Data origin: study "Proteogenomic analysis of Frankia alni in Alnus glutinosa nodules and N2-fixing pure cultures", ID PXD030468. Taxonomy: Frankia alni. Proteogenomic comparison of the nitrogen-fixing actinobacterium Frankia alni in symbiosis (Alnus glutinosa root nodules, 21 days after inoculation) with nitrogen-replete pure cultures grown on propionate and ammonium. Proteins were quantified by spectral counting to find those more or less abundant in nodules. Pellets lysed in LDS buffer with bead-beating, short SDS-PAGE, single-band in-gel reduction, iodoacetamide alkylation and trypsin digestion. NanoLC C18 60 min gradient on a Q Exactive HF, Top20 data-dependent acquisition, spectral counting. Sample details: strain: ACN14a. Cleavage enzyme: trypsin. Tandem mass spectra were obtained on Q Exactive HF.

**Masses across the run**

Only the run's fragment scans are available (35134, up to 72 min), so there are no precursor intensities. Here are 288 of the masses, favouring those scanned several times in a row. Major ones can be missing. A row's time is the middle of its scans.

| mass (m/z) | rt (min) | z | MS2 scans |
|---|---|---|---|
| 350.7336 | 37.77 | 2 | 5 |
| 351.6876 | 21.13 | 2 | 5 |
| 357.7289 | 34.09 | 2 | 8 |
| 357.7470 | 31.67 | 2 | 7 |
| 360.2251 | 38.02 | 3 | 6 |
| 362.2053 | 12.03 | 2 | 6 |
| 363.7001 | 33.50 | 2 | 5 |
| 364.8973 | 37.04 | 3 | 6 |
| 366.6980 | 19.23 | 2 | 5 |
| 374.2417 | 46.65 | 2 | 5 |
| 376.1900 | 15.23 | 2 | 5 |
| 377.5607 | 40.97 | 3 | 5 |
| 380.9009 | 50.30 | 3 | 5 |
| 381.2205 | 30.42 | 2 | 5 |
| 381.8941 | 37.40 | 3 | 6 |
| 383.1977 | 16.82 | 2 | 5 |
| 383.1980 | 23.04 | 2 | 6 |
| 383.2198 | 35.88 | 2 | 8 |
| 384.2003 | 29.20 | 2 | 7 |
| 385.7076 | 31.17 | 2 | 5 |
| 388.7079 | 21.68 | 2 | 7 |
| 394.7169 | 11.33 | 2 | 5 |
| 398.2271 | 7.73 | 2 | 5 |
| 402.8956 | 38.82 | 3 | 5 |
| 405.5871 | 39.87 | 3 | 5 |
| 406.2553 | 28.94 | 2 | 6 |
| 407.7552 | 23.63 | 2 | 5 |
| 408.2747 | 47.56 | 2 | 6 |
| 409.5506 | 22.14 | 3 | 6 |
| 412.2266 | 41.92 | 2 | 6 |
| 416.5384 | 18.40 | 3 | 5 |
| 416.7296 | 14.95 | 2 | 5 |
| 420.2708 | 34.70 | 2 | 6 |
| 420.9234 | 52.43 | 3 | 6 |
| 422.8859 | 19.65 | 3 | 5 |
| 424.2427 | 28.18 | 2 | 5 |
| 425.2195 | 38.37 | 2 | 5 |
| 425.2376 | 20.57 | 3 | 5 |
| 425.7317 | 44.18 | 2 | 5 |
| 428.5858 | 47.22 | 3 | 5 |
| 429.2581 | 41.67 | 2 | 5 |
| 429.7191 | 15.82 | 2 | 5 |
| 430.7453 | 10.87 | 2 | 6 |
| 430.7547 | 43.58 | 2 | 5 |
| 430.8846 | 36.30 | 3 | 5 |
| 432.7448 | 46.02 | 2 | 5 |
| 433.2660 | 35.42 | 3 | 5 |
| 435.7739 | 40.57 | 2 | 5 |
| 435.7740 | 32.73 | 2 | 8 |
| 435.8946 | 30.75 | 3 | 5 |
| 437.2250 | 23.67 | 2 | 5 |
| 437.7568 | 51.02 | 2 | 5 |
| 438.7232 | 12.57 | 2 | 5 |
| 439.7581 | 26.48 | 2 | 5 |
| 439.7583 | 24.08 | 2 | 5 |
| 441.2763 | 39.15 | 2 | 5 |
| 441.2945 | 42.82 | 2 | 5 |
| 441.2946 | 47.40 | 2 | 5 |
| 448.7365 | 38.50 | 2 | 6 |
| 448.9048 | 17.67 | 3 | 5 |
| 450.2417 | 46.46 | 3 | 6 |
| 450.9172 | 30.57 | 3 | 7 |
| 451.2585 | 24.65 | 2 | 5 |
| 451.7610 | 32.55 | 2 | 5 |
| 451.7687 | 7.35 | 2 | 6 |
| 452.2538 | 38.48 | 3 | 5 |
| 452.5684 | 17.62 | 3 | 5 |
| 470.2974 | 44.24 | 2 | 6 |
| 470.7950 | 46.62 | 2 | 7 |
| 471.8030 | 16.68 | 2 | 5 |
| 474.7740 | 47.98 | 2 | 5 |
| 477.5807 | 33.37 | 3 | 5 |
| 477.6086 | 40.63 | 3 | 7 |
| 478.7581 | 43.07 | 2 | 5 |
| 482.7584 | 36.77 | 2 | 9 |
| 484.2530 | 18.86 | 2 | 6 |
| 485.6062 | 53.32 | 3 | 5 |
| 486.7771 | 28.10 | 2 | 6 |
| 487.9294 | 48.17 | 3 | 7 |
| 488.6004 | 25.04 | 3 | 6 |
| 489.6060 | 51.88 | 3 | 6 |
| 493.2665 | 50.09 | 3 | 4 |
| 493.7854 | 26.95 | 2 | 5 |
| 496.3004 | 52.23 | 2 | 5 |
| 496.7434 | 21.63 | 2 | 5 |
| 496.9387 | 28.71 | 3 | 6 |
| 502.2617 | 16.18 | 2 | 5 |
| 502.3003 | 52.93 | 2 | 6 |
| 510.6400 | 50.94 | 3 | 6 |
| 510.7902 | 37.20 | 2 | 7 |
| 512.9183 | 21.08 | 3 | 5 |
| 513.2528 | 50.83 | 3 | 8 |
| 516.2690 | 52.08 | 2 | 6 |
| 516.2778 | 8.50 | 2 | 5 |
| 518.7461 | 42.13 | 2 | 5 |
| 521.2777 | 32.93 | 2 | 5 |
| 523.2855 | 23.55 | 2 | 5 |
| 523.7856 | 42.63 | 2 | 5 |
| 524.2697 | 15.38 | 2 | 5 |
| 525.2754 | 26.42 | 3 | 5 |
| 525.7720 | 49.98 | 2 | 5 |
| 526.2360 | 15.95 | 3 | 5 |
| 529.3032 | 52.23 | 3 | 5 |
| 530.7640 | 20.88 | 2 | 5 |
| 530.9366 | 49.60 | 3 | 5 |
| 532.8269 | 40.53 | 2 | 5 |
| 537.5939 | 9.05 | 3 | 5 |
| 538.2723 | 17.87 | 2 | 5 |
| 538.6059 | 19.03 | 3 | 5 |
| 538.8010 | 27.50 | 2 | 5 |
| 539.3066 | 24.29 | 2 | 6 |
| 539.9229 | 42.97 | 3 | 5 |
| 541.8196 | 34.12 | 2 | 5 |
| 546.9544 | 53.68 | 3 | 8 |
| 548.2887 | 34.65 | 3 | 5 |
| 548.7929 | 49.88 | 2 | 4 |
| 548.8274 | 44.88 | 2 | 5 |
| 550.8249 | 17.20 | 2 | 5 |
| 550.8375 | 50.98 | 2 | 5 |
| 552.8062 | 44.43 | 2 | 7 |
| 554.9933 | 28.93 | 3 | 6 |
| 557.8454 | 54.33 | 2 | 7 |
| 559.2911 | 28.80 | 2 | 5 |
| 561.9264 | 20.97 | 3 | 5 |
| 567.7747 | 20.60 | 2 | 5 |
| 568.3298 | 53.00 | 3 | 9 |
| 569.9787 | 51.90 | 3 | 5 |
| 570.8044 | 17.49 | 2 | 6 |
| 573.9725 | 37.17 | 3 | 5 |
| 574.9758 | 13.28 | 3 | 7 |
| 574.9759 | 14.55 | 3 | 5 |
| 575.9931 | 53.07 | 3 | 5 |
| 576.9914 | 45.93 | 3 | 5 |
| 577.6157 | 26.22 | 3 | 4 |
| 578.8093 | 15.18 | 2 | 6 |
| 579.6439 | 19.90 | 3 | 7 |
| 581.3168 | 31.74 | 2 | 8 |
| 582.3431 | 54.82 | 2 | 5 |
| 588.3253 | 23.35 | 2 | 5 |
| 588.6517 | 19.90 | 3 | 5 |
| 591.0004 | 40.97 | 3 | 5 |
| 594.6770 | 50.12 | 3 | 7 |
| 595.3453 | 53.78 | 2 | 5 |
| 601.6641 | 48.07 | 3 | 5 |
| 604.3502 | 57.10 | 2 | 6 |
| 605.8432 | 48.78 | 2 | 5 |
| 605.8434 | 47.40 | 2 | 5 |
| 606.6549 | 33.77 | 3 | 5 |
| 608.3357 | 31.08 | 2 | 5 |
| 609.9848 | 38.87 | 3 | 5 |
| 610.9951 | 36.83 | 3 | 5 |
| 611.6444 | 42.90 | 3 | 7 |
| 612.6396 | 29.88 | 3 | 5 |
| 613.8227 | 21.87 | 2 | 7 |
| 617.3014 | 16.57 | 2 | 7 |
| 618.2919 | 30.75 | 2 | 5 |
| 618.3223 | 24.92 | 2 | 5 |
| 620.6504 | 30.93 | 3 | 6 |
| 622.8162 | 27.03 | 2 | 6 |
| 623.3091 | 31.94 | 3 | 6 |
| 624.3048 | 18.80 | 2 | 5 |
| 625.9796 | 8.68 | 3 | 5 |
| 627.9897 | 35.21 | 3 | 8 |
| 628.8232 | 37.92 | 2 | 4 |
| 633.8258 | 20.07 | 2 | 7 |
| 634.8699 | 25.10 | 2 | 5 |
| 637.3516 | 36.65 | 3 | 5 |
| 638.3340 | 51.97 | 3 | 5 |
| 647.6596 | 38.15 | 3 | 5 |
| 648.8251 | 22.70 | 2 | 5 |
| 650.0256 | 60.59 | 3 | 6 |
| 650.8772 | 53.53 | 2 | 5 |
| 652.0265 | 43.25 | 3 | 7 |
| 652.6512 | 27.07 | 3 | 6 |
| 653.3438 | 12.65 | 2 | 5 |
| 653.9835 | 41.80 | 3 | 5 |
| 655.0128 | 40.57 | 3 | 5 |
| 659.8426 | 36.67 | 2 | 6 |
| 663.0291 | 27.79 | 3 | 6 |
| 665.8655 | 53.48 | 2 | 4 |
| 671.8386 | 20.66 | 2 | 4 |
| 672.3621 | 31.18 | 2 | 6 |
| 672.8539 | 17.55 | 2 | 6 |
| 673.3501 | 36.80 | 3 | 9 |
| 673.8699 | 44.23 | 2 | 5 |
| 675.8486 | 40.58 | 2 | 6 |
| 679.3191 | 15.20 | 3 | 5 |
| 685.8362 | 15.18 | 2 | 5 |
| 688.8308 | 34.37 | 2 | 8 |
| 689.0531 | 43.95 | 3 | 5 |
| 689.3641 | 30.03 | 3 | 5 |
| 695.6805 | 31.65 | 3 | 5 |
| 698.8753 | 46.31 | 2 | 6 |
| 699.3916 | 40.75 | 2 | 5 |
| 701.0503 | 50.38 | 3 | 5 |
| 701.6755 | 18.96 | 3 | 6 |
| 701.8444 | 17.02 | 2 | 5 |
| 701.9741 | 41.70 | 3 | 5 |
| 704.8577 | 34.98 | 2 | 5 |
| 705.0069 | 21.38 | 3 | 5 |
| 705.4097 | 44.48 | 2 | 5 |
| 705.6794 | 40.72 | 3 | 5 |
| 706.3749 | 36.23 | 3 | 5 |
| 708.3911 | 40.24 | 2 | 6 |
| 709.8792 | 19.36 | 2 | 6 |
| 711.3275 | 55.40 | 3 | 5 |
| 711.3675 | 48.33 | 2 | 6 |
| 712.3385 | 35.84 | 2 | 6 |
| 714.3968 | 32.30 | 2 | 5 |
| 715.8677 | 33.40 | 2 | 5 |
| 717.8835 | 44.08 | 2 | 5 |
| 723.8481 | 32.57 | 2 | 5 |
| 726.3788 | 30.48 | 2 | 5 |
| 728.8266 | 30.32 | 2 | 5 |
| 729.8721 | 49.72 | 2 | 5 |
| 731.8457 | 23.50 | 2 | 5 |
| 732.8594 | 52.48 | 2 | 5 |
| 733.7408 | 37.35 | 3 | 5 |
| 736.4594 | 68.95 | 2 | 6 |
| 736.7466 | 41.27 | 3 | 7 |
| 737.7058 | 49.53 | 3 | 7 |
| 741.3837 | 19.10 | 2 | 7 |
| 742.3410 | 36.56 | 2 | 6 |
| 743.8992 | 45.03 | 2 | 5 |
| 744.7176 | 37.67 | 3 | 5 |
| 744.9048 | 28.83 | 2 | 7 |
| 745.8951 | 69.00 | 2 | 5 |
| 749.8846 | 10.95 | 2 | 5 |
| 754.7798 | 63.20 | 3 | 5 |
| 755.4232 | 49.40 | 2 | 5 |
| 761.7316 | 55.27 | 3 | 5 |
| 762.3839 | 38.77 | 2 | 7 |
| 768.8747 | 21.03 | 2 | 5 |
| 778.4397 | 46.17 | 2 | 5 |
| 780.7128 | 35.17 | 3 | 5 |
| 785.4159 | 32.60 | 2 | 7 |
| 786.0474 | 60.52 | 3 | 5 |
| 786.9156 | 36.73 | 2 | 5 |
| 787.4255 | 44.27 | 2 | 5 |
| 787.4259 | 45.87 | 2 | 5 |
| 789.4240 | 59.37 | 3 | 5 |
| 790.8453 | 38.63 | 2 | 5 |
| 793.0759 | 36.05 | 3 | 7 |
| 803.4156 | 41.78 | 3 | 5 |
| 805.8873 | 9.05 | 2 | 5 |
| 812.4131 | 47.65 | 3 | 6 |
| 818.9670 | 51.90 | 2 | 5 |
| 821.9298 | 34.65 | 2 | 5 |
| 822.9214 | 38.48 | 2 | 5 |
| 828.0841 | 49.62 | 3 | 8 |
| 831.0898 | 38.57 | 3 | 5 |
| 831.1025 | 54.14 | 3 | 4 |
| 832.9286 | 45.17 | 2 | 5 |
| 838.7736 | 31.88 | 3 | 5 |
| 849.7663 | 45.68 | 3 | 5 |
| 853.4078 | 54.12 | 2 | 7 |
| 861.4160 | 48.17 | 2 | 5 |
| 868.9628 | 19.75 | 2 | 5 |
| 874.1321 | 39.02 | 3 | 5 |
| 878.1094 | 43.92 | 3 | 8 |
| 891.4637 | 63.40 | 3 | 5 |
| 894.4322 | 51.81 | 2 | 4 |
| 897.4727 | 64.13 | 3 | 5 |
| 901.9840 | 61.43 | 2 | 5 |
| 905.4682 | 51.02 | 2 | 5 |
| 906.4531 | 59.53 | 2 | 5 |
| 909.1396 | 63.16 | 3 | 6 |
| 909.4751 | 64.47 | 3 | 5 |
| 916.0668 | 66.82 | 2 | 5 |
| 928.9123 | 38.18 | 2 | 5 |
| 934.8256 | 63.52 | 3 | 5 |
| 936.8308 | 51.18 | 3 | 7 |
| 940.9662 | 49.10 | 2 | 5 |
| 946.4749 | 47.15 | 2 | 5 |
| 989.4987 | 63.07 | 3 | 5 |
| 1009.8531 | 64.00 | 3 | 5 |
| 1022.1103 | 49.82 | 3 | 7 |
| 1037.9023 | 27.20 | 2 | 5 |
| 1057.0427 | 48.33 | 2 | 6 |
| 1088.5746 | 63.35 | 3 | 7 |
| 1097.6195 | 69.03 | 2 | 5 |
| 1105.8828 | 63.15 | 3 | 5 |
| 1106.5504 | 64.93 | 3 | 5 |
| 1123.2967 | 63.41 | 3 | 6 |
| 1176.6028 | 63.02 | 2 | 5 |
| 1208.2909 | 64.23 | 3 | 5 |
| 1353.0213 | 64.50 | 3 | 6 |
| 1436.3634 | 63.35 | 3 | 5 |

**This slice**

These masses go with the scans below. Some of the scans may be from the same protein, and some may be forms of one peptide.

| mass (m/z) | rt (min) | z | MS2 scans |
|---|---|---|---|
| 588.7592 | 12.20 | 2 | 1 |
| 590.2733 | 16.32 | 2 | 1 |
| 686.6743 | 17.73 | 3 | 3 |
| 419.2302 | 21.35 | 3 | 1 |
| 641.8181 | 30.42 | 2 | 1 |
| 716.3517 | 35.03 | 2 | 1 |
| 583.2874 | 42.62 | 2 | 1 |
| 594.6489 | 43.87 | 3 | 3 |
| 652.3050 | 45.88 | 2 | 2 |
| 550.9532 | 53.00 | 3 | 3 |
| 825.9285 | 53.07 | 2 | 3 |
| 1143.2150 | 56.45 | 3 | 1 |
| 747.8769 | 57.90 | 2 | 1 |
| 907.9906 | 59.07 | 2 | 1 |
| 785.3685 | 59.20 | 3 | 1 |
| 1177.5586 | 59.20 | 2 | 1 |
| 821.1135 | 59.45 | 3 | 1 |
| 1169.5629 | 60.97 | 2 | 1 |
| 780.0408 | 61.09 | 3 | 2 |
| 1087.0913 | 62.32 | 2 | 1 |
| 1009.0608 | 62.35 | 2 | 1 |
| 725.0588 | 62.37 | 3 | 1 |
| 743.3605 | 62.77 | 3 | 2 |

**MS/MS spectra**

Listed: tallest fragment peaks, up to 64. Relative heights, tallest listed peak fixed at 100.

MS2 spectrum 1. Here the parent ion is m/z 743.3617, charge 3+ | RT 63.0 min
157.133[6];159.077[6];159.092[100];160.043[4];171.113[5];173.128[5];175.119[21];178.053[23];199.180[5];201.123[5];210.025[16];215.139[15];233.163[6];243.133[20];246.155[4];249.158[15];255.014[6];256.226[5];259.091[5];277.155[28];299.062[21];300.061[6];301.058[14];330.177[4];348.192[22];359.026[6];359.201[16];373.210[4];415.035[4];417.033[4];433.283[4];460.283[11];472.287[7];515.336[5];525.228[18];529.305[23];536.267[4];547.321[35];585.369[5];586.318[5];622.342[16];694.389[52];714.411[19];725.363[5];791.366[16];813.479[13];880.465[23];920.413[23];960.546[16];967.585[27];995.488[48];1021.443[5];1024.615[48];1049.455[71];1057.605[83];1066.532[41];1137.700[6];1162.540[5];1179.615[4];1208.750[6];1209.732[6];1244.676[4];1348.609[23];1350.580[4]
Assigned peaks: y1 +R 175.119; y2 +A 246.155; y4 +TL 460.283; y5 +S 547.321; y6 +F 694.389; y7 +W 880.465; y8 +D 995.488; y9 +A 1066.532; y10 +I 1179.615; b7 791.366; b8 +E 920.413; b9 +E 1049.455; b9++ 525.228; b10 +I 1162.540; b12 +AD 1348.609; y5-H2O 529.305; internal-TL 215.139; internal-EI 243.133; internal-EE 259.091; internal-STLA 373.210; immonium W 159.092
Best match: TAREEGFEEIADWFSTLAR (confidence 99%)

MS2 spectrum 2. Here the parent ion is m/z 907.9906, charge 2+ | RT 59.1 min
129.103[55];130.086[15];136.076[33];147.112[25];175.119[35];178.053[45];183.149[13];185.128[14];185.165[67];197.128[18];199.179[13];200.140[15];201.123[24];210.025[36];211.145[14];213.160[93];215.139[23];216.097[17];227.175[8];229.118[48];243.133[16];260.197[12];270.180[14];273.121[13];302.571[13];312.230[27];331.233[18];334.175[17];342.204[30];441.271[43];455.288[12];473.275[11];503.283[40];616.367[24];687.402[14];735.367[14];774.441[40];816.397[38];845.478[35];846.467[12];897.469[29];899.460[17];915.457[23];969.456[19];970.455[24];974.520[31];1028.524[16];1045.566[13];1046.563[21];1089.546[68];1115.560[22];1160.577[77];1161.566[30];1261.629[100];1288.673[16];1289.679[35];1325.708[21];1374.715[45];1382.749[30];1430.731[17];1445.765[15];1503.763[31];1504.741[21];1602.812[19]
Assigned peaks: y1 +K 147.112; y2 +L 260.197; y3 +A 331.233; y5 +GD 503.283; y6 +L 616.367; y7 +A 687.402; y8 +S 774.441; y9 +A 845.478; y10 +E 974.520; y11 +D 1089.546; y12 +A 1160.577; y13 +T 1261.629; y14 +L 1374.715; y15 +E 1503.763; y16 +V 1602.812; b2 +LV 213.160; b3 +V 312.230; b4 +E 441.271; y1-H2O 129.103; y1-NH3 130.086; a2 185.165; internal-AL 185.128; internal-LT-H2O 197.128; internal-VE-CO 201.123; internal-LT 215.139; internal-VE 229.118; internal-EL 243.133; internal-VEL 342.204
Best match: LVVELTADEASALGDALK (confidence 99%)

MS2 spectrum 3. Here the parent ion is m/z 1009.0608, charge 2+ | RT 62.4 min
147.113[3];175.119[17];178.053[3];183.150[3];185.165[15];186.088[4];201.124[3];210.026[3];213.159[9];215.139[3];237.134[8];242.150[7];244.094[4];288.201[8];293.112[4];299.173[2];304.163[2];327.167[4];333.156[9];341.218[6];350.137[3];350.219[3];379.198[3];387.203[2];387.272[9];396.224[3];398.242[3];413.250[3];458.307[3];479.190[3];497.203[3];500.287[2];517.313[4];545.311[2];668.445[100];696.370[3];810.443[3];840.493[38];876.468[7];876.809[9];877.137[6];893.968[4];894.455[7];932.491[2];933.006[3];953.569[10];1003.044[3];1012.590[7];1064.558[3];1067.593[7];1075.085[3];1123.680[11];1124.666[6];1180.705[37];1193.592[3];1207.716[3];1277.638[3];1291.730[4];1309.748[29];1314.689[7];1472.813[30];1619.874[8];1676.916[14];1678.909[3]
Assigned peaks: y1 +R 175.119; y2 +I 288.201; y3 +V 387.272; y4 +A 458.307; y6 +PL 668.445; y8 +GD 840.493; y9 +I 953.569; y11 +LG 1123.680; y12 +G 1180.705; y13 +E 1309.748; y14 +Y 1472.813; y15 +F 1619.874; y15++ 810.443; y16 +G 1676.916; b2 +VL 213.159; b3 +Q 341.218; b4 +G 398.242; b5 +F 545.311; y13-H2O 1291.730; y17-H2O++ 893.968; a2 185.165; a5 517.313; internal-QG 186.088; internal-LQ 242.150; internal-YE 293.112; internal-LQG 299.173; internal-QGF 333.156; internal-YEG 350.137; internal-GFYE 497.203
Best match: VLQGFYEGLGIGDPLAVIR (confidence 99%)

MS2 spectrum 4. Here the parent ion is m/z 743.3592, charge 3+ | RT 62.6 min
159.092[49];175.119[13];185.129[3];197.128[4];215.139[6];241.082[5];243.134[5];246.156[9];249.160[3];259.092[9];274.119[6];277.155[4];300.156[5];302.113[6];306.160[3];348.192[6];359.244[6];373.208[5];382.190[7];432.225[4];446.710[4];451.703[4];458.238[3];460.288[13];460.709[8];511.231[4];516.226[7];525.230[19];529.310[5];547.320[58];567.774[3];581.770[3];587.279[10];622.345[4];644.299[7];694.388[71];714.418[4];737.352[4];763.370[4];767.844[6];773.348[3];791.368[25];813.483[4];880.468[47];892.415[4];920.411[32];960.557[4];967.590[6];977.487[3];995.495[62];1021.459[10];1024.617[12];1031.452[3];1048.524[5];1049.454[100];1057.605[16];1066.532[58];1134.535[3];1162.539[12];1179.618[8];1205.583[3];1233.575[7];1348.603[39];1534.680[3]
Same precursor as scan 1 and at about the same time. Shared peaks include scan 1's y2, y4, y5, y6, y7, y8, y9 and y10.
Assigned peaks: y1 +R 175.119; y2 +A 246.156; y3 +L 359.244; y4 +T 460.288; y5 +S 547.320; y6 +F 694.388; y7 +W 880.468; y8 +D 995.495; y9 +A 1066.532; y10 +I 1179.618; b4 458.238; b5 +E 587.279; b6 +G 644.299; b7 +F 791.368; b8 +E 920.411; b8++ 460.709; b9 +E 1049.454; b9++ 525.230; b10 +I 1162.539; b10++ 581.770; b11 +A 1233.575; b12 +D 1348.603; b13 +W 1534.680; b13++ 767.844; y5-H2O 529.310; y7-NH3++ 432.225; y8-H2O 977.487; y9-H2O 1048.524; b8-H2O++ 451.703; b9-H2O 1031.452; b9-H2O++ 516.226; a7 763.370; a8 892.415; a9 1021.459; a10 1134.535; a11 1205.583; p-H2O+++ 737.352; internal-IA 185.129; internal-TL-H2O 197.128; internal-TL 215.139; internal-EE-H2O 241.082; internal-EI 243.134; internal-EE 259.092; internal-DW-CO 274.119; internal-IAD 300.156; internal-DW 302.113; internal-STLA 373.208; immonium W 159.092
Best match: TAREEGFEEIADWFSTLAR (confidence 99%)

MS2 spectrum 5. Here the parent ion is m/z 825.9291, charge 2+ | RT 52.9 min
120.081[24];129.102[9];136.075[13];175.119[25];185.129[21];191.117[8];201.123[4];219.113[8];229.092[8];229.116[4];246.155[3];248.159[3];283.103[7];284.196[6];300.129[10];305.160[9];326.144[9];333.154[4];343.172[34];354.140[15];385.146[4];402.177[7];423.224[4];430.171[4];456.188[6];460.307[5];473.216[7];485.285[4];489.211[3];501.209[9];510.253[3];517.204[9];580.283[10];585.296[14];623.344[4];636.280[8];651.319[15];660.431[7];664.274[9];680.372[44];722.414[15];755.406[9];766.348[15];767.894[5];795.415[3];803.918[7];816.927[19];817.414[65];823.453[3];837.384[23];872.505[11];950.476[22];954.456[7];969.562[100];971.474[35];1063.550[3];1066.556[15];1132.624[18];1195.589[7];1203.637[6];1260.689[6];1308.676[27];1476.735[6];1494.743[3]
Assigned peaks: y1 +R 175.119; y6 680.372; y10 1066.556; y11 +E 1195.589; y12 +I 1308.676; y14 +AD 1494.743; b3 +RAD 343.172; b5 +IE 585.296; b7 +GL 755.406; b9 +TD 971.474; b14 1476.735; y2-NH3 305.160; b3-NH3 326.144; b9-NH3 954.456; p-H2O++ 816.927; p-NH3++ 817.414; internal-SL 201.123; internal-DI 229.116; immonium F 120.081
Best match: RADIEGLTDASSLFR (confidence 99%)
Likely co-fragmented peptide: FANGGAYPPDLSLVTK/2 at m/z 825.43, with b2 219.113; y2 248.159; b3 333.154; y6 660.431; y8 872.505; y9 969.562; y10 1132.624; y12 1260.689

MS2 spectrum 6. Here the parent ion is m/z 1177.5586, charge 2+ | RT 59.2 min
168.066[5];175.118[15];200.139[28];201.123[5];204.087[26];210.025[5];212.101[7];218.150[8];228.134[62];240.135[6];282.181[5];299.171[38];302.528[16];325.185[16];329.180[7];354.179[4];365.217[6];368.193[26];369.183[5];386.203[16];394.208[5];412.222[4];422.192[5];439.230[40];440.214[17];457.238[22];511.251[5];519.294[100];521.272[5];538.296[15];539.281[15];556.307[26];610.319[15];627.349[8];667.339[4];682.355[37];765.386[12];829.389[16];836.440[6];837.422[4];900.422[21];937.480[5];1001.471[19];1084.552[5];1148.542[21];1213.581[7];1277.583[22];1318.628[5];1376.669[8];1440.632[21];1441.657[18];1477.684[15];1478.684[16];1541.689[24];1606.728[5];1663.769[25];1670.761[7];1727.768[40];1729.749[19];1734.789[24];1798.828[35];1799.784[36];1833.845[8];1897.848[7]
Assigned peaks: y2 +AK 218.150; y3 +F 365.217; y5 +PG 519.294; y6 +Y 682.355; y7 +M[Oxidation] 829.389; y8 +A 900.422; y9 +T 1001.471; y10 +F 1148.542; y11 +E 1277.583; y12 +Y 1440.632; y13 +T 1541.689; y14 +E 1670.761; y15 +G 1727.768; y16 +A 1798.828; y17 +V 1897.848; b2 +NL 228.134; b3 +A 299.171; b4 +S 386.203; b5 +A 457.238; b6 +V 556.307; b7 +A 627.349; y2-NH3 201.123; y7-CH4SO 765.386; y9-CH4SO 937.480; y11-CH4SO 1213.581; y14-CH4SO 1606.728; y15-CH4SO 1663.769; y16-CH4SO 1734.789; b4-H2O 368.193; b4-NH3 369.183; b5-H2O 439.230; b5-NH3 440.214; b6-H2O 538.296; b6-NH3 539.281; b7-NH3 610.319; b8-NH3 667.339; a2 200.139; internal-ASAV 329.180
Best match: NLASAVAGETYEFTAM[Oxidation]YPGFAK (confidence 99%)

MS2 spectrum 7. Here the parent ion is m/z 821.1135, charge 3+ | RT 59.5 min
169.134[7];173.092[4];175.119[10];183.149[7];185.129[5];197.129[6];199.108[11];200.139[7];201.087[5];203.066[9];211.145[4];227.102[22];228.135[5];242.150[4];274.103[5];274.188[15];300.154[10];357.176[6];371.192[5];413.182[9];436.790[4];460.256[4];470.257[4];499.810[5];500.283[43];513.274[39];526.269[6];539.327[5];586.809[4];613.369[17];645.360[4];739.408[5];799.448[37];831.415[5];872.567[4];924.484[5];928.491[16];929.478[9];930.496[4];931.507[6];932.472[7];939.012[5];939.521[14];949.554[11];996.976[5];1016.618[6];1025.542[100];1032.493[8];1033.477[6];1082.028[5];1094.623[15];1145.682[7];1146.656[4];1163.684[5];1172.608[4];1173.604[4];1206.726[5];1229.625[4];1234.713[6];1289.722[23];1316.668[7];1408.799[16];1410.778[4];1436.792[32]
Assigned peaks: y1 +R 175.119; y2 +V 274.188; y4 +PE 500.283; y5 +L 613.369; y6 +W 799.448; y7 +E 928.491; y8 +P 1025.542; y8++ 513.274; y9 +F 1172.608; y9++ 586.809; y10 +G 1229.625; y11 +S 1316.668; y19++ 1094.623; b2 +SD 203.066; b3 +A 274.103; b7 739.408; b9 +PL 949.554; b11 +PV 1145.682; b13 +SG 1289.722; b13++ 645.360; b14 +F 1436.792; y16-NH3++ 931.507; a14 1408.799; internal-PV-CO 169.134; internal-PI-CO 183.149; internal-PV 197.129; internal-PE-CO 199.108; internal-PI 211.145; internal-PE 227.102; internal-PEW 413.182; internal-PEWL 526.269; y9 iso1 1173.604
Best match: SDAPIVRPLPVSGFPEWLPEVR (confidence 99%)

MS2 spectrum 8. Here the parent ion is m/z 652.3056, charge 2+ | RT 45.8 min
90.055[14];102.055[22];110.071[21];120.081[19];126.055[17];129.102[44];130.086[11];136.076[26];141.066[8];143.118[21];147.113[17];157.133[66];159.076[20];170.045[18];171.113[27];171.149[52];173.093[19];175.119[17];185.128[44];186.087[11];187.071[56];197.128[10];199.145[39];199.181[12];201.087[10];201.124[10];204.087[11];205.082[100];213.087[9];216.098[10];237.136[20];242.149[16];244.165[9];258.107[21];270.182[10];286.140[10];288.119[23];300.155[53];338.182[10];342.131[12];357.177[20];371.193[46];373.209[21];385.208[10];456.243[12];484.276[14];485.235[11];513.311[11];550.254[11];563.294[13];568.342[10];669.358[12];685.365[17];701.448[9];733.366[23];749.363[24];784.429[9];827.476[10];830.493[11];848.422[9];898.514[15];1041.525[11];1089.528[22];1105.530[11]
Assigned peaks: y1 +A 90.055; y2 +D 205.082; b2 +AL 185.128; b3 +D 300.155; b4 +A 371.193; b5 +L 484.276; b7 +NA 669.358; y2-H2O 187.071; y3-H2O 258.107; a2 157.133; internal-TAD 288.119; immonium E 102.055
Best match: ALDALNAEETADA (confidence 99%)

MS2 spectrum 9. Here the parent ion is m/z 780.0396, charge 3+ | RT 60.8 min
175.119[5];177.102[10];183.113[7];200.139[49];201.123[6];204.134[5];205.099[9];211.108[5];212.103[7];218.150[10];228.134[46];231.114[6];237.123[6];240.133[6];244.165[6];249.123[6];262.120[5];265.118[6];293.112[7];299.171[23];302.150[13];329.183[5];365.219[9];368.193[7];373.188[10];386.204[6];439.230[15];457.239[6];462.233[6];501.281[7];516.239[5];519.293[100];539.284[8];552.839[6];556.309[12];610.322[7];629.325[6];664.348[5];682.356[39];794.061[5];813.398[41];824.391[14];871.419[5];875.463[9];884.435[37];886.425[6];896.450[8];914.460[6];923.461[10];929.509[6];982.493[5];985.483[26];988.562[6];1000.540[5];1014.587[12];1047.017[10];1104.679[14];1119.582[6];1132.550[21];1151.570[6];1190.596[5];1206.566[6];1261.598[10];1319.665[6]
Compared with scan 6, this peptide measures about 16.01 Da lighter. Recurring here: scan 6's b3, b4, b5, b6, y2, y3, y5 and y6. Moved by the same mass: scan 6's y8 to 884.435, y9 to 985.483, y10 to 1132.550, y11 to 1261.598.
Assigned peaks: y2 +AK 218.150; y3 +F 365.219; y3++ 183.113; y5 +PG 519.293; y6 +Y 682.356; y8 +AM 884.435; y9 +T 985.483; y10 +F 1132.550; y11 +E 1261.598; b2 +NL 228.134; b3 +A 299.171; b4 +S 386.204; b5 +A 457.239; b6 +V 556.309; b10 914.460; b12 +YE 1206.566; y2-NH3 201.123; b2-NH3 211.108; b4-H2O 368.193; b5-H2O 439.230; b6-NH3 539.284; b7-NH3 610.322; b10-H2O 896.450; a2 200.139; internal-GF-CO 177.102; internal-GF 205.099; internal-FT-H2O 231.114; internal-TY-CO 237.123; internal-FT 249.123; internal-TY 265.118; internal-YE 293.112; internal-PGF 302.150; internal-ASAV 329.183; internal-PGFA 373.188
Best match: NLASAVAGETYEFTAMYPGFAK (confidence 99%)

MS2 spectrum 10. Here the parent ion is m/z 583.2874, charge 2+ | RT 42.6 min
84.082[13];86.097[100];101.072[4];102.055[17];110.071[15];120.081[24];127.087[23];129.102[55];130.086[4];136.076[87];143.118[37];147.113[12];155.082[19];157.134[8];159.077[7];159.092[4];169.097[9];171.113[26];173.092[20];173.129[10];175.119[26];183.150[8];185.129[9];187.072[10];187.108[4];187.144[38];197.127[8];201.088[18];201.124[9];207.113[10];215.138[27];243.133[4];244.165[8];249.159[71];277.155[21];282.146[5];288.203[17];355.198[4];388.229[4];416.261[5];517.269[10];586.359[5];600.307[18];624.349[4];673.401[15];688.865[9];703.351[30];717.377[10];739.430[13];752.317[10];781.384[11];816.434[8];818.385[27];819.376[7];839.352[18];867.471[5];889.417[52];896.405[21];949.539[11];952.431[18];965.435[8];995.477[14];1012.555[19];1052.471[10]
Assigned peaks: y1 +R 175.119; y3 +NV 388.229; y4 +E 517.269; y5 +W 703.351; y6 +D 818.385; y7 +A 889.417; y8 +Y 1052.471; b2 +LY 277.155; a2 249.159; immonium L/I 86.097; immonium E 102.055; immonium Y 136.076; immonium W 159.092
Best match: LYADWENVR (confidence 99%)

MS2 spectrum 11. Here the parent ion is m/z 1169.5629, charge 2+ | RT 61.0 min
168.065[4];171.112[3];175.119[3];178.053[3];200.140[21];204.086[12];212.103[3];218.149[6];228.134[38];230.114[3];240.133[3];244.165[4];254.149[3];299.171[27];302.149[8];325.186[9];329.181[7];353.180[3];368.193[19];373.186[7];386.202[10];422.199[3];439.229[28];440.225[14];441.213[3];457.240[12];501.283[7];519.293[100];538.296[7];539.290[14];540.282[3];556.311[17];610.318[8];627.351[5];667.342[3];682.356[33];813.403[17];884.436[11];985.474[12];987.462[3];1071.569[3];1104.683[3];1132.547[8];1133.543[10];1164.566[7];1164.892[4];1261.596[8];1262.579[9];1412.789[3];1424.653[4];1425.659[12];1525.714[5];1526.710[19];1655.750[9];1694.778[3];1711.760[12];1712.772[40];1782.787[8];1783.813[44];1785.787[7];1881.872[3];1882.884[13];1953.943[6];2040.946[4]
Same neutral mass as scan 9, at another charge and at about the same time. Shared peaks include scan 9's b6, y2, y5, y6, y8, y9, y10 and y11.
Assigned peaks: y2 +AK 218.149; y5 +PGF 519.293; y6 +Y 682.356; y8 +AM 884.436; y9 +T 985.474; y10 +F 1132.547; y11 +E 1261.596; y12 +Y 1424.653; y15 +GET 1711.760; y16 +A 1782.787; y17 +V 1881.872; b2 +NL 228.134; b3 +A 299.171; b4 +S 386.202; b5 +A 457.240; b6 +V 556.311; b7 +A 627.351; b9 +GE 813.403; b15 1525.714; b4-H2O 368.193; b5-H2O 439.229; b6-H2O 538.296; b6-NH3 539.290; b7-NH3 610.318; b8-NH3 667.342; a2 200.140; internal-AV 171.112; internal-ASA-H2O 212.103; internal-ASA 230.114; internal-PGF 302.149; internal-ASAV 329.181; internal-PGFA 373.186; y10 iso1 1133.543
Best match: NLASAVAGETYEFTAMYPGFAK (confidence 90%)

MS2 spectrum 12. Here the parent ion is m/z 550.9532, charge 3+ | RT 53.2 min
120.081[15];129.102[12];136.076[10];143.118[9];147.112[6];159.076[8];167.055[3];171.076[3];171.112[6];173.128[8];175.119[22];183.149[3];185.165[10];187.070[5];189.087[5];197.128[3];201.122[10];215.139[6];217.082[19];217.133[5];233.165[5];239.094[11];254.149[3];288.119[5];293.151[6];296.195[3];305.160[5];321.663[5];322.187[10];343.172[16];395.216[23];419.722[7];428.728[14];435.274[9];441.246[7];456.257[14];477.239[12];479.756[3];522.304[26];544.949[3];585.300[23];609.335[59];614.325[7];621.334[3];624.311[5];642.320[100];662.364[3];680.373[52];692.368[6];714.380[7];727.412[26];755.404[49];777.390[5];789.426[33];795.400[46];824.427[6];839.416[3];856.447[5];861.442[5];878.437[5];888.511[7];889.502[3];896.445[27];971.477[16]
The same neutral mass as scan 5, in a different charge state and at about the same time. Shared peaks include scan 5's b3, b5, b7, b9, y1 and y6.
Assigned peaks: y1 +R 175.119; y2 +F 322.187; y3 +L 435.274; y4 +S 522.304; y5 +S 609.335; y6 +A 680.373; y7 +D 795.400; y8 +T 896.445; b3 +RAD 343.172; b4 +I 456.257; b5 +E 585.300; b5++ 293.151; b6 +G 642.320; b6++ 321.663; b7 +L 755.404; b8 +T 856.447; b8++ 428.728; b9 +D 971.477; y2-NH3 305.160; y6-H2O 662.364; y7-H2O 777.390; y8-H2O 878.437; b6-H2O 624.311; b8-NH3 839.416; b8-H2O++ 419.722; b9-H2O++ 477.239; a6 614.325; a7 727.412; p-H2O+++ 544.949; internal-GL-CO 143.118; internal-AS 159.076; internal-GL 171.112; internal-SL-CO 173.128; internal-AD 187.070; internal-TD-CO 189.087; internal-LT-H2O 197.128; internal-SL 201.122; internal-LT 215.139; internal-TD 217.082; internal-TDA 288.119; immonium F 120.081
Best match: RADIEGLTDASSLFR (confidence 99%)

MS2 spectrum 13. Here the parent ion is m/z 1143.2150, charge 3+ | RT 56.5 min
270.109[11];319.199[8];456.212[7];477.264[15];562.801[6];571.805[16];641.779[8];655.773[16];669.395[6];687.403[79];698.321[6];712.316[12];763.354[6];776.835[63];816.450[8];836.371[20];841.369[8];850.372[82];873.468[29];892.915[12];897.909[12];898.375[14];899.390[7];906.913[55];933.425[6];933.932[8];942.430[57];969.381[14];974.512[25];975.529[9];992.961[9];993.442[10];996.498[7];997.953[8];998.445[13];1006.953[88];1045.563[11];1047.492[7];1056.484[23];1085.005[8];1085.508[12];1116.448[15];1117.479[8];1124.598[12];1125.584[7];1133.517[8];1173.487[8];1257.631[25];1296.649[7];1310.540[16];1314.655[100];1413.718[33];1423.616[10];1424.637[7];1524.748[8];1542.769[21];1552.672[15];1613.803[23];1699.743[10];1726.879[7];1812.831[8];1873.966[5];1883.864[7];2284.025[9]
Assigned peaks: y3 +TAK 319.199; y5 +GT 477.264; y7 +PL 687.403; y8 +E 816.450; y9 +G 873.468; y10 +T 974.512; y11 +A 1045.563; y12++ +P 571.805; y13 +D 1257.631; y14 +G 1314.655; y15 +V 1413.718; y16 +E 1542.769; y17 +A 1613.803; y18 +L 1726.879; y19 +F 1873.966; b10 969.381; b11 +F 1116.448; b12 +G 1173.487; b13 +H 1310.540; b13++ 655.773; b14 +L 1423.616; b14++ 712.316; b15 +E 1552.672; b15++ 776.835; b16 +F 1699.743; b16++ 850.372; b17 +L 1812.831; b17++ 906.913; b18 +A 1883.864; b18++ 942.430; b19++ +E 1006.953; b20++ +V 1056.484; b21++ +G 1085.005; b22 +D 2284.025; y7-H2O 669.395; y12-H2O 1124.598; y12-NH3 1125.584; y12-H2O++ 562.801; y14-H2O 1296.649; y16-H2O 1524.748; b3-H2O 270.109; b16-H2O++ 841.369; b17-H2O++ 897.909; b18-H2O++ 933.425; b19-H2O++ 997.953; b20-H2O++ 1047.492; b22-H2O++ 1133.517; internal-PATGE 456.212; b18-H2O++ iso1 933.932; b21++ iso1 1085.508
Best match: DTAEGETGHAFGHLEFLAEVGDPATGEPLGTTAK isolated at M+2 (confidence 99%)

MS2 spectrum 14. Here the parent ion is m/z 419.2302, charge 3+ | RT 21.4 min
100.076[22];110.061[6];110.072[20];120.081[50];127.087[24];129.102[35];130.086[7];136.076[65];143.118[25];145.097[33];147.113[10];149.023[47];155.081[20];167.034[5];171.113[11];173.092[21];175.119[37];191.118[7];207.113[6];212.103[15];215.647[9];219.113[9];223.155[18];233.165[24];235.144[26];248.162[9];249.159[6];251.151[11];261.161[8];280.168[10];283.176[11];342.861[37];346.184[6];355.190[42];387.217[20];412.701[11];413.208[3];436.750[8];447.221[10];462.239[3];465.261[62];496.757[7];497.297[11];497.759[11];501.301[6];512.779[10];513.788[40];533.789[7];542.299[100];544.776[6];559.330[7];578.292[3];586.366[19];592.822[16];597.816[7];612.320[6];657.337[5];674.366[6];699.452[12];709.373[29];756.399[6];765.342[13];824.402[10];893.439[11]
Assigned peaks: y1 +R 175.119; y3++ +VR 215.647; y4 +E 559.330; y4++ 280.168; y6++ +VD 387.217; y7++ +V 436.750; y8++ +G 465.261; y9++ +P 513.788; y9+++ 342.861; y10++ +G 542.299; y11++ +T 592.822; b2 +AT 173.092; y5-NH3 657.337; y6-NH3 756.399; y10-NH3++ 533.789; b2-H2O 155.081; b3-H2O 212.103; a2 145.097
Best match: ATGPGVVDEVRR (confidence 99%)

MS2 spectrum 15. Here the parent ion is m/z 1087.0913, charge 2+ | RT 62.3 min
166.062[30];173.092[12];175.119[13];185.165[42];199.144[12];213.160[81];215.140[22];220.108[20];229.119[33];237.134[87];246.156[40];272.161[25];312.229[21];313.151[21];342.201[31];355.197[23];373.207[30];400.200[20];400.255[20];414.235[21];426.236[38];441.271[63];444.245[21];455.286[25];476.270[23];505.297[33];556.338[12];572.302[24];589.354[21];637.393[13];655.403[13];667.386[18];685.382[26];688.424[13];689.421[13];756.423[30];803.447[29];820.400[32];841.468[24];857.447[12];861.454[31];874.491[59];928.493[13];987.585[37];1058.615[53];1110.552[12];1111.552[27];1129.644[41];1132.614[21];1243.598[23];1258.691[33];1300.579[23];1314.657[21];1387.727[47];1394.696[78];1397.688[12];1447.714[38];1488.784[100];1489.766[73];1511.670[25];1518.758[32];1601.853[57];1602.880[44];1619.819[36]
Against scan 2, this peptide measures about 358.20 Da heavier. Shared peaks include that scan's b2, b3 and b4. Moved by the same mass: that scan's y3 to 689.421 (y7 here), y12 to 1518.758 (y16 here), y13 to 1619.819 (y17 here).
Assigned peaks: y5 505.297; y7 +AL 689.421; y12 1132.614; y15 +DEA 1447.714; y16 +A 1518.758; y17 +T 1619.819; b2 +LV 213.160; b3 +V 312.229; b4 +E 441.271; b6 +LT 655.403; b8 +AD 841.468; b6-H2O 637.393; b11-H2O 1110.552; a2 185.165; internal-SAL 272.161; internal-VEL 342.201; internal-KTAV 400.255
Best match: LVVELTADEASALGDALKTAVS (confidence 90%)

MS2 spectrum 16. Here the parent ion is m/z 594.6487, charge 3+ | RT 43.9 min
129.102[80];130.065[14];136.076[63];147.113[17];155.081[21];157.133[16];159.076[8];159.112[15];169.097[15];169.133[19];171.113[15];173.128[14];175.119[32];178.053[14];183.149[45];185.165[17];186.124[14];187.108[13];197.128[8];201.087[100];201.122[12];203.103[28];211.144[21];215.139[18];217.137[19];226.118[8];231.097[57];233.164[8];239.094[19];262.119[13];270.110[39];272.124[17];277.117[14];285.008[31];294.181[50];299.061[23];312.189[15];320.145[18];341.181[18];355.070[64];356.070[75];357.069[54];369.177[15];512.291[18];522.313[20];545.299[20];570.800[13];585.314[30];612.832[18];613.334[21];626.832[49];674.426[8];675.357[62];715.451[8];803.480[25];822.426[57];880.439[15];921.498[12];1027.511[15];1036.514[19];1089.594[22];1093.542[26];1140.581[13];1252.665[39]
Assigned peaks: -
Best match: no peptide assigned

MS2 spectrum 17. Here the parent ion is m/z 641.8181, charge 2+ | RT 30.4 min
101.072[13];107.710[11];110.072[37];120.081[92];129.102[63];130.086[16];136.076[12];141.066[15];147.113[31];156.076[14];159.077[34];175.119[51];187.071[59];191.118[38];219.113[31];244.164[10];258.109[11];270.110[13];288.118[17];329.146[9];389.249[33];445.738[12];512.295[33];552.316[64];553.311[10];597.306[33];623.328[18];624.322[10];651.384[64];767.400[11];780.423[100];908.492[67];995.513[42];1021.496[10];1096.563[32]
Assigned peaks: y1 +R 175.119; y3 +TL 389.249; y4 +Y 552.316; y5 +V 651.384; y6 +E 780.423; y7 +Q 908.492; y8 +S 995.513; y9 +T 1096.563; b2 +GE 187.071; b3 +T 288.118; y7-H2O++ 445.738; b3-H2O 270.110; a2 159.077; internal-QE 258.109; immonium Q 101.072; immonium Y 136.076
Best match: GETSQEVYTLR (confidence 99%)

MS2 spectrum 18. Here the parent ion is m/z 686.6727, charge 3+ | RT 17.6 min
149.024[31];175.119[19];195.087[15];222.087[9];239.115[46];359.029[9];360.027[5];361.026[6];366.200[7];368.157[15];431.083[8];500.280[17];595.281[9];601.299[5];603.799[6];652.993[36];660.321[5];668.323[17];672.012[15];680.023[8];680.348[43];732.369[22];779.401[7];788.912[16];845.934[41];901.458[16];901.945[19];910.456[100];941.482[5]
Assigned peaks: y1 +R 175.119; y6++ 366.200; y11++ 603.799; y12++ +E 668.323; y13++ +K 732.369; y14++ +L 788.912; y15++ +N 845.934; y16++ +E 910.456; y17+++ +H 652.993; b2 +TH 239.115; b3 +E 368.157; b5 +NL 595.281; y16-H2O++ 901.458; y16-NH3++ 901.945
Best match: THENLKEAFAGESQANRR (confidence 90%)

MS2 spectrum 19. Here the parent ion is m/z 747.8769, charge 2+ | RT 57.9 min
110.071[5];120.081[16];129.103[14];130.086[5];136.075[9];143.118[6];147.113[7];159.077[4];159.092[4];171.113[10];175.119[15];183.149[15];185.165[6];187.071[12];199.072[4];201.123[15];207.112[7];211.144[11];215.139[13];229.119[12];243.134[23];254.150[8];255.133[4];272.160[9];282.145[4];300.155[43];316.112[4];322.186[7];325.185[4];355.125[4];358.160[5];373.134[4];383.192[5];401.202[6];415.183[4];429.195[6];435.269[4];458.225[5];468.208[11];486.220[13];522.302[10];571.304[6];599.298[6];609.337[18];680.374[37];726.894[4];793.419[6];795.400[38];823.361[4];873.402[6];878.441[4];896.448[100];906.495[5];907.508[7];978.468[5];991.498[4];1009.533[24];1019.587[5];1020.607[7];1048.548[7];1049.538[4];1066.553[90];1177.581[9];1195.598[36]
Relative to scan 12, this peptide measures about 156.10 Da lighter. Shared peaks include scan 12's y1, y2, y3, y4, y5, y6, y7 and y8. Shifted by that mass: that scan's b3 to 187.071 (b2 here), b4 to 300.155 (b3 here), b5 to 429.195 (b4 here), b6 to 486.220 (b5 here), b7 to 599.298 (b6 here).
Assigned peaks: y1 +R 175.119; y2 +F 322.186; y3 +L 435.269; y4 +S 522.302; y5 +S 609.337; y6 +A 680.374; y7 +D 795.400; y8 +T 896.448; y9 +L 1009.533; y10 +G 1066.553; y11 +E 1195.598; b2 +AD 187.071; b3 +I 300.155; b4 +E 429.195; b5 +G 486.220; b6 +L 599.298; y8-H2O 878.441; y10-H2O 1048.548; y10-NH3 1049.538; y11-H2O 1177.581; b3-H2O 282.145; b5-H2O 468.208; a2 159.077; a3 272.160; a4 401.202; a5 458.225; internal-GL-CO 143.118; internal-GL 171.113; internal-SL 201.123; internal-LT 215.139; internal-DI 229.119; internal-IE 243.134; internal-DIE 358.160; internal-DIEG 415.183; immonium F 120.081
Best match: ADIEGLTDASSLFR (confidence 99%)

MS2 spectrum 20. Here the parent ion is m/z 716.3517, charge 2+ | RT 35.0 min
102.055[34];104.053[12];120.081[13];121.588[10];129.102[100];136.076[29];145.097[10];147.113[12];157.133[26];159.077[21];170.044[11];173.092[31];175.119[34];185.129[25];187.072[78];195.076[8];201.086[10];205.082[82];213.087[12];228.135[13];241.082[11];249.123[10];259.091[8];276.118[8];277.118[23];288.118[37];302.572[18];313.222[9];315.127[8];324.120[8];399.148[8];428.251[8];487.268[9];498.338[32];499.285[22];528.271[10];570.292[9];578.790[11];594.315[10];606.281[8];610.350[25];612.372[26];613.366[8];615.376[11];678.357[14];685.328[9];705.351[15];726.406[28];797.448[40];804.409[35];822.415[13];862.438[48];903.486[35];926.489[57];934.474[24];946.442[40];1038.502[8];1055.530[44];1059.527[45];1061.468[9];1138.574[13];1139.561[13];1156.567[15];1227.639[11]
Compared with scan 8, this peptide measures about 128.09 Da heavier. Shared peaks include that scan's y2. Moved by the same mass: scan 8's b2 to 313.222 (b3 here), b3 to 428.251 (b4 here), b4 to 499.285 (b5 here), b5 to 612.372 (b6 here), b7 to 797.448 (b8 here).
Assigned peaks: y2 +DA 205.082; y3 +A 276.118; b3 +KAL 313.222; b4 +D 428.251; b5 +A 499.285; b6 +L 612.372; b7 +N 726.406; b8 +A 797.448; b9 +E 926.489; b10 +E 1055.530; b10++ 528.271; b11 +T 1156.567; b11++ 578.790; b12 +A 1227.639; y2-H2O 187.072; b10-NH3 1038.502; b11-H2O 1138.574; b11-NH3 1139.561; b11-NH3++ 570.292; internal-TAD 288.118; internal-NAE 315.127; immonium E 102.055
Best match: KALDALNAEETADA (confidence 99%)

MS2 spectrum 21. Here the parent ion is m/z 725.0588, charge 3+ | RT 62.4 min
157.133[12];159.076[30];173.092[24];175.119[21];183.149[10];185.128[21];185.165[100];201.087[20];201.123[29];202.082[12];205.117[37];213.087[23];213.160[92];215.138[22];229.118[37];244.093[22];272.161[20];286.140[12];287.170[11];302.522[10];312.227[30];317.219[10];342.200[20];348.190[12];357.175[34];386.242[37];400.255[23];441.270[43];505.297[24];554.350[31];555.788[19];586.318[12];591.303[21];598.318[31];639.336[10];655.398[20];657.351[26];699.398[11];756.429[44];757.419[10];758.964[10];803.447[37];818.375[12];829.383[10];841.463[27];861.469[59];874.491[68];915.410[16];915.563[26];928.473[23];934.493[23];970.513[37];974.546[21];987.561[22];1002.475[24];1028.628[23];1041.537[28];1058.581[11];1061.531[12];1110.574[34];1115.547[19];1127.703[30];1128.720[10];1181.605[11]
Same neutral mass as scan 15, at another charge and at about the same time. The peaks in common include that scan's b2, b3, b4, b6, b8 and y5.
Assigned peaks: y2 +VS 205.117; y5 +KTA 505.297; y9 861.469; y10 +L 974.546; b2 +LV 213.160; b3 +V 312.227; b4 +E 441.270; b5 +L 554.350; b6 +T 655.398; b8 +AD 841.463; b9 +E 970.513; b10 +A 1041.537; b11-H2O 1110.574; b12-H2O 1181.605; a2 185.165; internal-GDA 244.093; internal-SAL 272.161; internal-LGD 286.140; internal-VEL 342.200; internal-ALGD 357.175; internal-KTAV 400.255
Best match: LVVELTADEASALGDALKTAVS (confidence 99%)

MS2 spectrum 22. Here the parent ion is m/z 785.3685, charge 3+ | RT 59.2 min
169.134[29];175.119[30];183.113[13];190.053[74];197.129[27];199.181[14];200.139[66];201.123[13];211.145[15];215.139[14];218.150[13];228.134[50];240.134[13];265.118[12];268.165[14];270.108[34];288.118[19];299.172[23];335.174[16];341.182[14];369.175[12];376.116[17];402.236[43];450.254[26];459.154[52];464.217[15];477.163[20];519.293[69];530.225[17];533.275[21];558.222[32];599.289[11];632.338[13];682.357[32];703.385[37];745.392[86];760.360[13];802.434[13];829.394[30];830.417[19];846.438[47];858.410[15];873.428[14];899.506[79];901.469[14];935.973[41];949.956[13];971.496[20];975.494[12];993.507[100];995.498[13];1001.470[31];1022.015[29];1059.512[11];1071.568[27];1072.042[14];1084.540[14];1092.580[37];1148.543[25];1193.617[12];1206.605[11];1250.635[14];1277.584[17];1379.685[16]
The same neutral mass as scan 6, at another charge and at about the same time. Recurring here: scan 6's b3, y2, y5, y6, y7, y9, y10 and y11.
Assigned peaks: y2 +AK 218.150; y3++ +F 183.113; y5 +PG 519.293; y6 +Y 682.357; y7 +M[Oxidation] 829.394; y9 +TA 1001.470; y10 +F 1148.543; y11 +E 1277.584; b2 +NL 228.134; b3 +A 299.172; y2-NH3 201.123; y10-CH4SO 1084.540; b4-NH3 369.175; b11-H2O 1059.512; a2 200.139; internal-GET-H2O 270.108; internal-GET 288.118
Best match: NLASAVAGETYEFTAM[Oxidation]YPGFAK (confidence 90%)

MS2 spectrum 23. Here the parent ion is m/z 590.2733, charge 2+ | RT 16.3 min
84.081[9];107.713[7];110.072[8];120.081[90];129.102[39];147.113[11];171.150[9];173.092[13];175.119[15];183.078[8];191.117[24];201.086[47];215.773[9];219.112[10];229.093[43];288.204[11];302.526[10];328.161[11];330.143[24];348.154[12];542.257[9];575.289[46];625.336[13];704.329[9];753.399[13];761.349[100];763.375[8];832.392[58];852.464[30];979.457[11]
Assigned peaks: y1 +R 175.119; y5 575.289; y6 +E 704.329; y7 +G 761.349; y8 +A 832.392; y9 +F 979.457; b2 +EA 201.086; b3 +F 348.154; b2-H2O 183.078; b3-H2O 330.143; a2 173.092; internal-AF-CO 191.117; internal-AF 219.112; immonium F 120.081
Best match: EAFAGESQANR (confidence 99%)
Likely co-fragmented peptide: NNVVQHAELR/2 at m/z 590.31, with b2 229.093; y2 288.204; b3 328.161; y5 625.336; y6 753.399; y7 852.464

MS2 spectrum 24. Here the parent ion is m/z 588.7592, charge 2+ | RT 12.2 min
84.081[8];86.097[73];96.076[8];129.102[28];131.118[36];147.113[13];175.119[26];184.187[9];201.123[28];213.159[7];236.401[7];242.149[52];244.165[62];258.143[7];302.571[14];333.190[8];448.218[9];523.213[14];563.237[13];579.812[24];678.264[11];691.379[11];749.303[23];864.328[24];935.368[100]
Assigned peaks: y1 +R 175.119; y3 +SA 333.190; y4 +D 448.218; y5 +D 563.237; y6 +D 678.264; y7 +A 749.303; y8 +D 864.328; y9 +A 935.368; b2 +LQ 242.149; y10-H2O++ 523.213; immonium L/I 86.097
Best match: LQADADDDSAR (confidence 99%)

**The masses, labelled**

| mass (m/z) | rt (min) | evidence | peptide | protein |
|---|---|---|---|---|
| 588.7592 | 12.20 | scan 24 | LQADADDDSAR | hisS |
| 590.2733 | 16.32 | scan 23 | EAFAGESQANR | Rubrerythrin (Rr) (Q0RFI7) |
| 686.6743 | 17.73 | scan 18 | THENLKEAFAGESQANRR | Rubrerythrin (Rr) (Q0RFI7) |
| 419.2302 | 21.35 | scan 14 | ATGPGVVDEVRR | hisS |
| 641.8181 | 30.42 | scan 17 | GETSQEVYTLR | hisS |
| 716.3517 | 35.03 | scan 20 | KALDALNAEETADA | Rubrerythrin (Rr) (Q0RFI7) |
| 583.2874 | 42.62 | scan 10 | LYADWENVR | gltB |
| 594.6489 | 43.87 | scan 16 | unassigned | - |
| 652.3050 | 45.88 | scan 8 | ALDALNAEETADA | Rubrerythrin (Rr) (Q0RFI7) |
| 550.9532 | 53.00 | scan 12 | RADIEGLTDASSLFR | Rubrerythrin (Rr) (Q0RFI7) |
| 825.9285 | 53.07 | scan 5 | RADIEGLTDASSLFR | Rubrerythrin (Rr) (Q0RFI7) |
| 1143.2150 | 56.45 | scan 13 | DTAEGETGHAFGHLEFLAEVGDPATGEPLGTTAK isolated at M+2 | Rubrerythrin (Rr) (Q0RFI7) |
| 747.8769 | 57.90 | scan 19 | ADIEGLTDASSLFR | Rubrerythrin (Rr) (Q0RFI7) |
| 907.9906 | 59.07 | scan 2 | LVVELTADEASALGDALK | DUF3117 domain-containing protein (Q0RCV4) |
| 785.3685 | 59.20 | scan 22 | NLASAVAGETYEFTAM[Oxidation]YPGFAK | Rubrerythrin (Rr) (Q0RFI7) |
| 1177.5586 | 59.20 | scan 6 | NLASAVAGETYEFTAM[Oxidation]YPGFAK | Rubrerythrin (Rr) (Q0RFI7) |
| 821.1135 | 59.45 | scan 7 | SDAPIVRPLPVSGFPEWLPEVR | hisS |
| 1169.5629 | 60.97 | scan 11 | NLASAVAGETYEFTAMYPGFAK | Rubrerythrin (Rr) (Q0RFI7) |
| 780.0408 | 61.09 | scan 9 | NLASAVAGETYEFTAMYPGFAK | Rubrerythrin (Rr) (Q0RFI7) |
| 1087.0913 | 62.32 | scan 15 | LVVELTADEASALGDALKTAVS | DUF3117 domain-containing protein (Q0RCV4) |
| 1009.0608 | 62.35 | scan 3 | VLQGFYEGLGIGDPLAVIR | hisS |
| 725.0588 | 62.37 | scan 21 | LVVELTADEASALGDALKTAVS | DUF3117 domain-containing protein (Q0RCV4) |
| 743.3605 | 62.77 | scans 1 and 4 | TAREEGFEEIADWFSTLAR | Rubrerythrin (Rr) (Q0RFI7) |

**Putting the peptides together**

- Scans 1, 4, 5, 6, 8, 9, 11, 12, 13, 18, 19, 20, 22 and 23: 9 peptides of Rubrerythrin (Rr) (FRAAL5116, Q0RFI7). These scans cover residues 9-26, 33-122 and 133-146 of its 146 residues.
- Scans 2, 15 and 21: 2 peptides of DUF3117 domain-containing protein (FRAAL6096, Q0RCV4). These scans cover residues 20-41 of its 41 residues.
- Scans 3, 7, 14, 17 and 24: 5 peptides of Histidine--tRNA ligase (hisS, Q0RDU0). These scans cover residues 2-23, 60-70, 72-82, 176-194 and 233-244 of its 440 residues.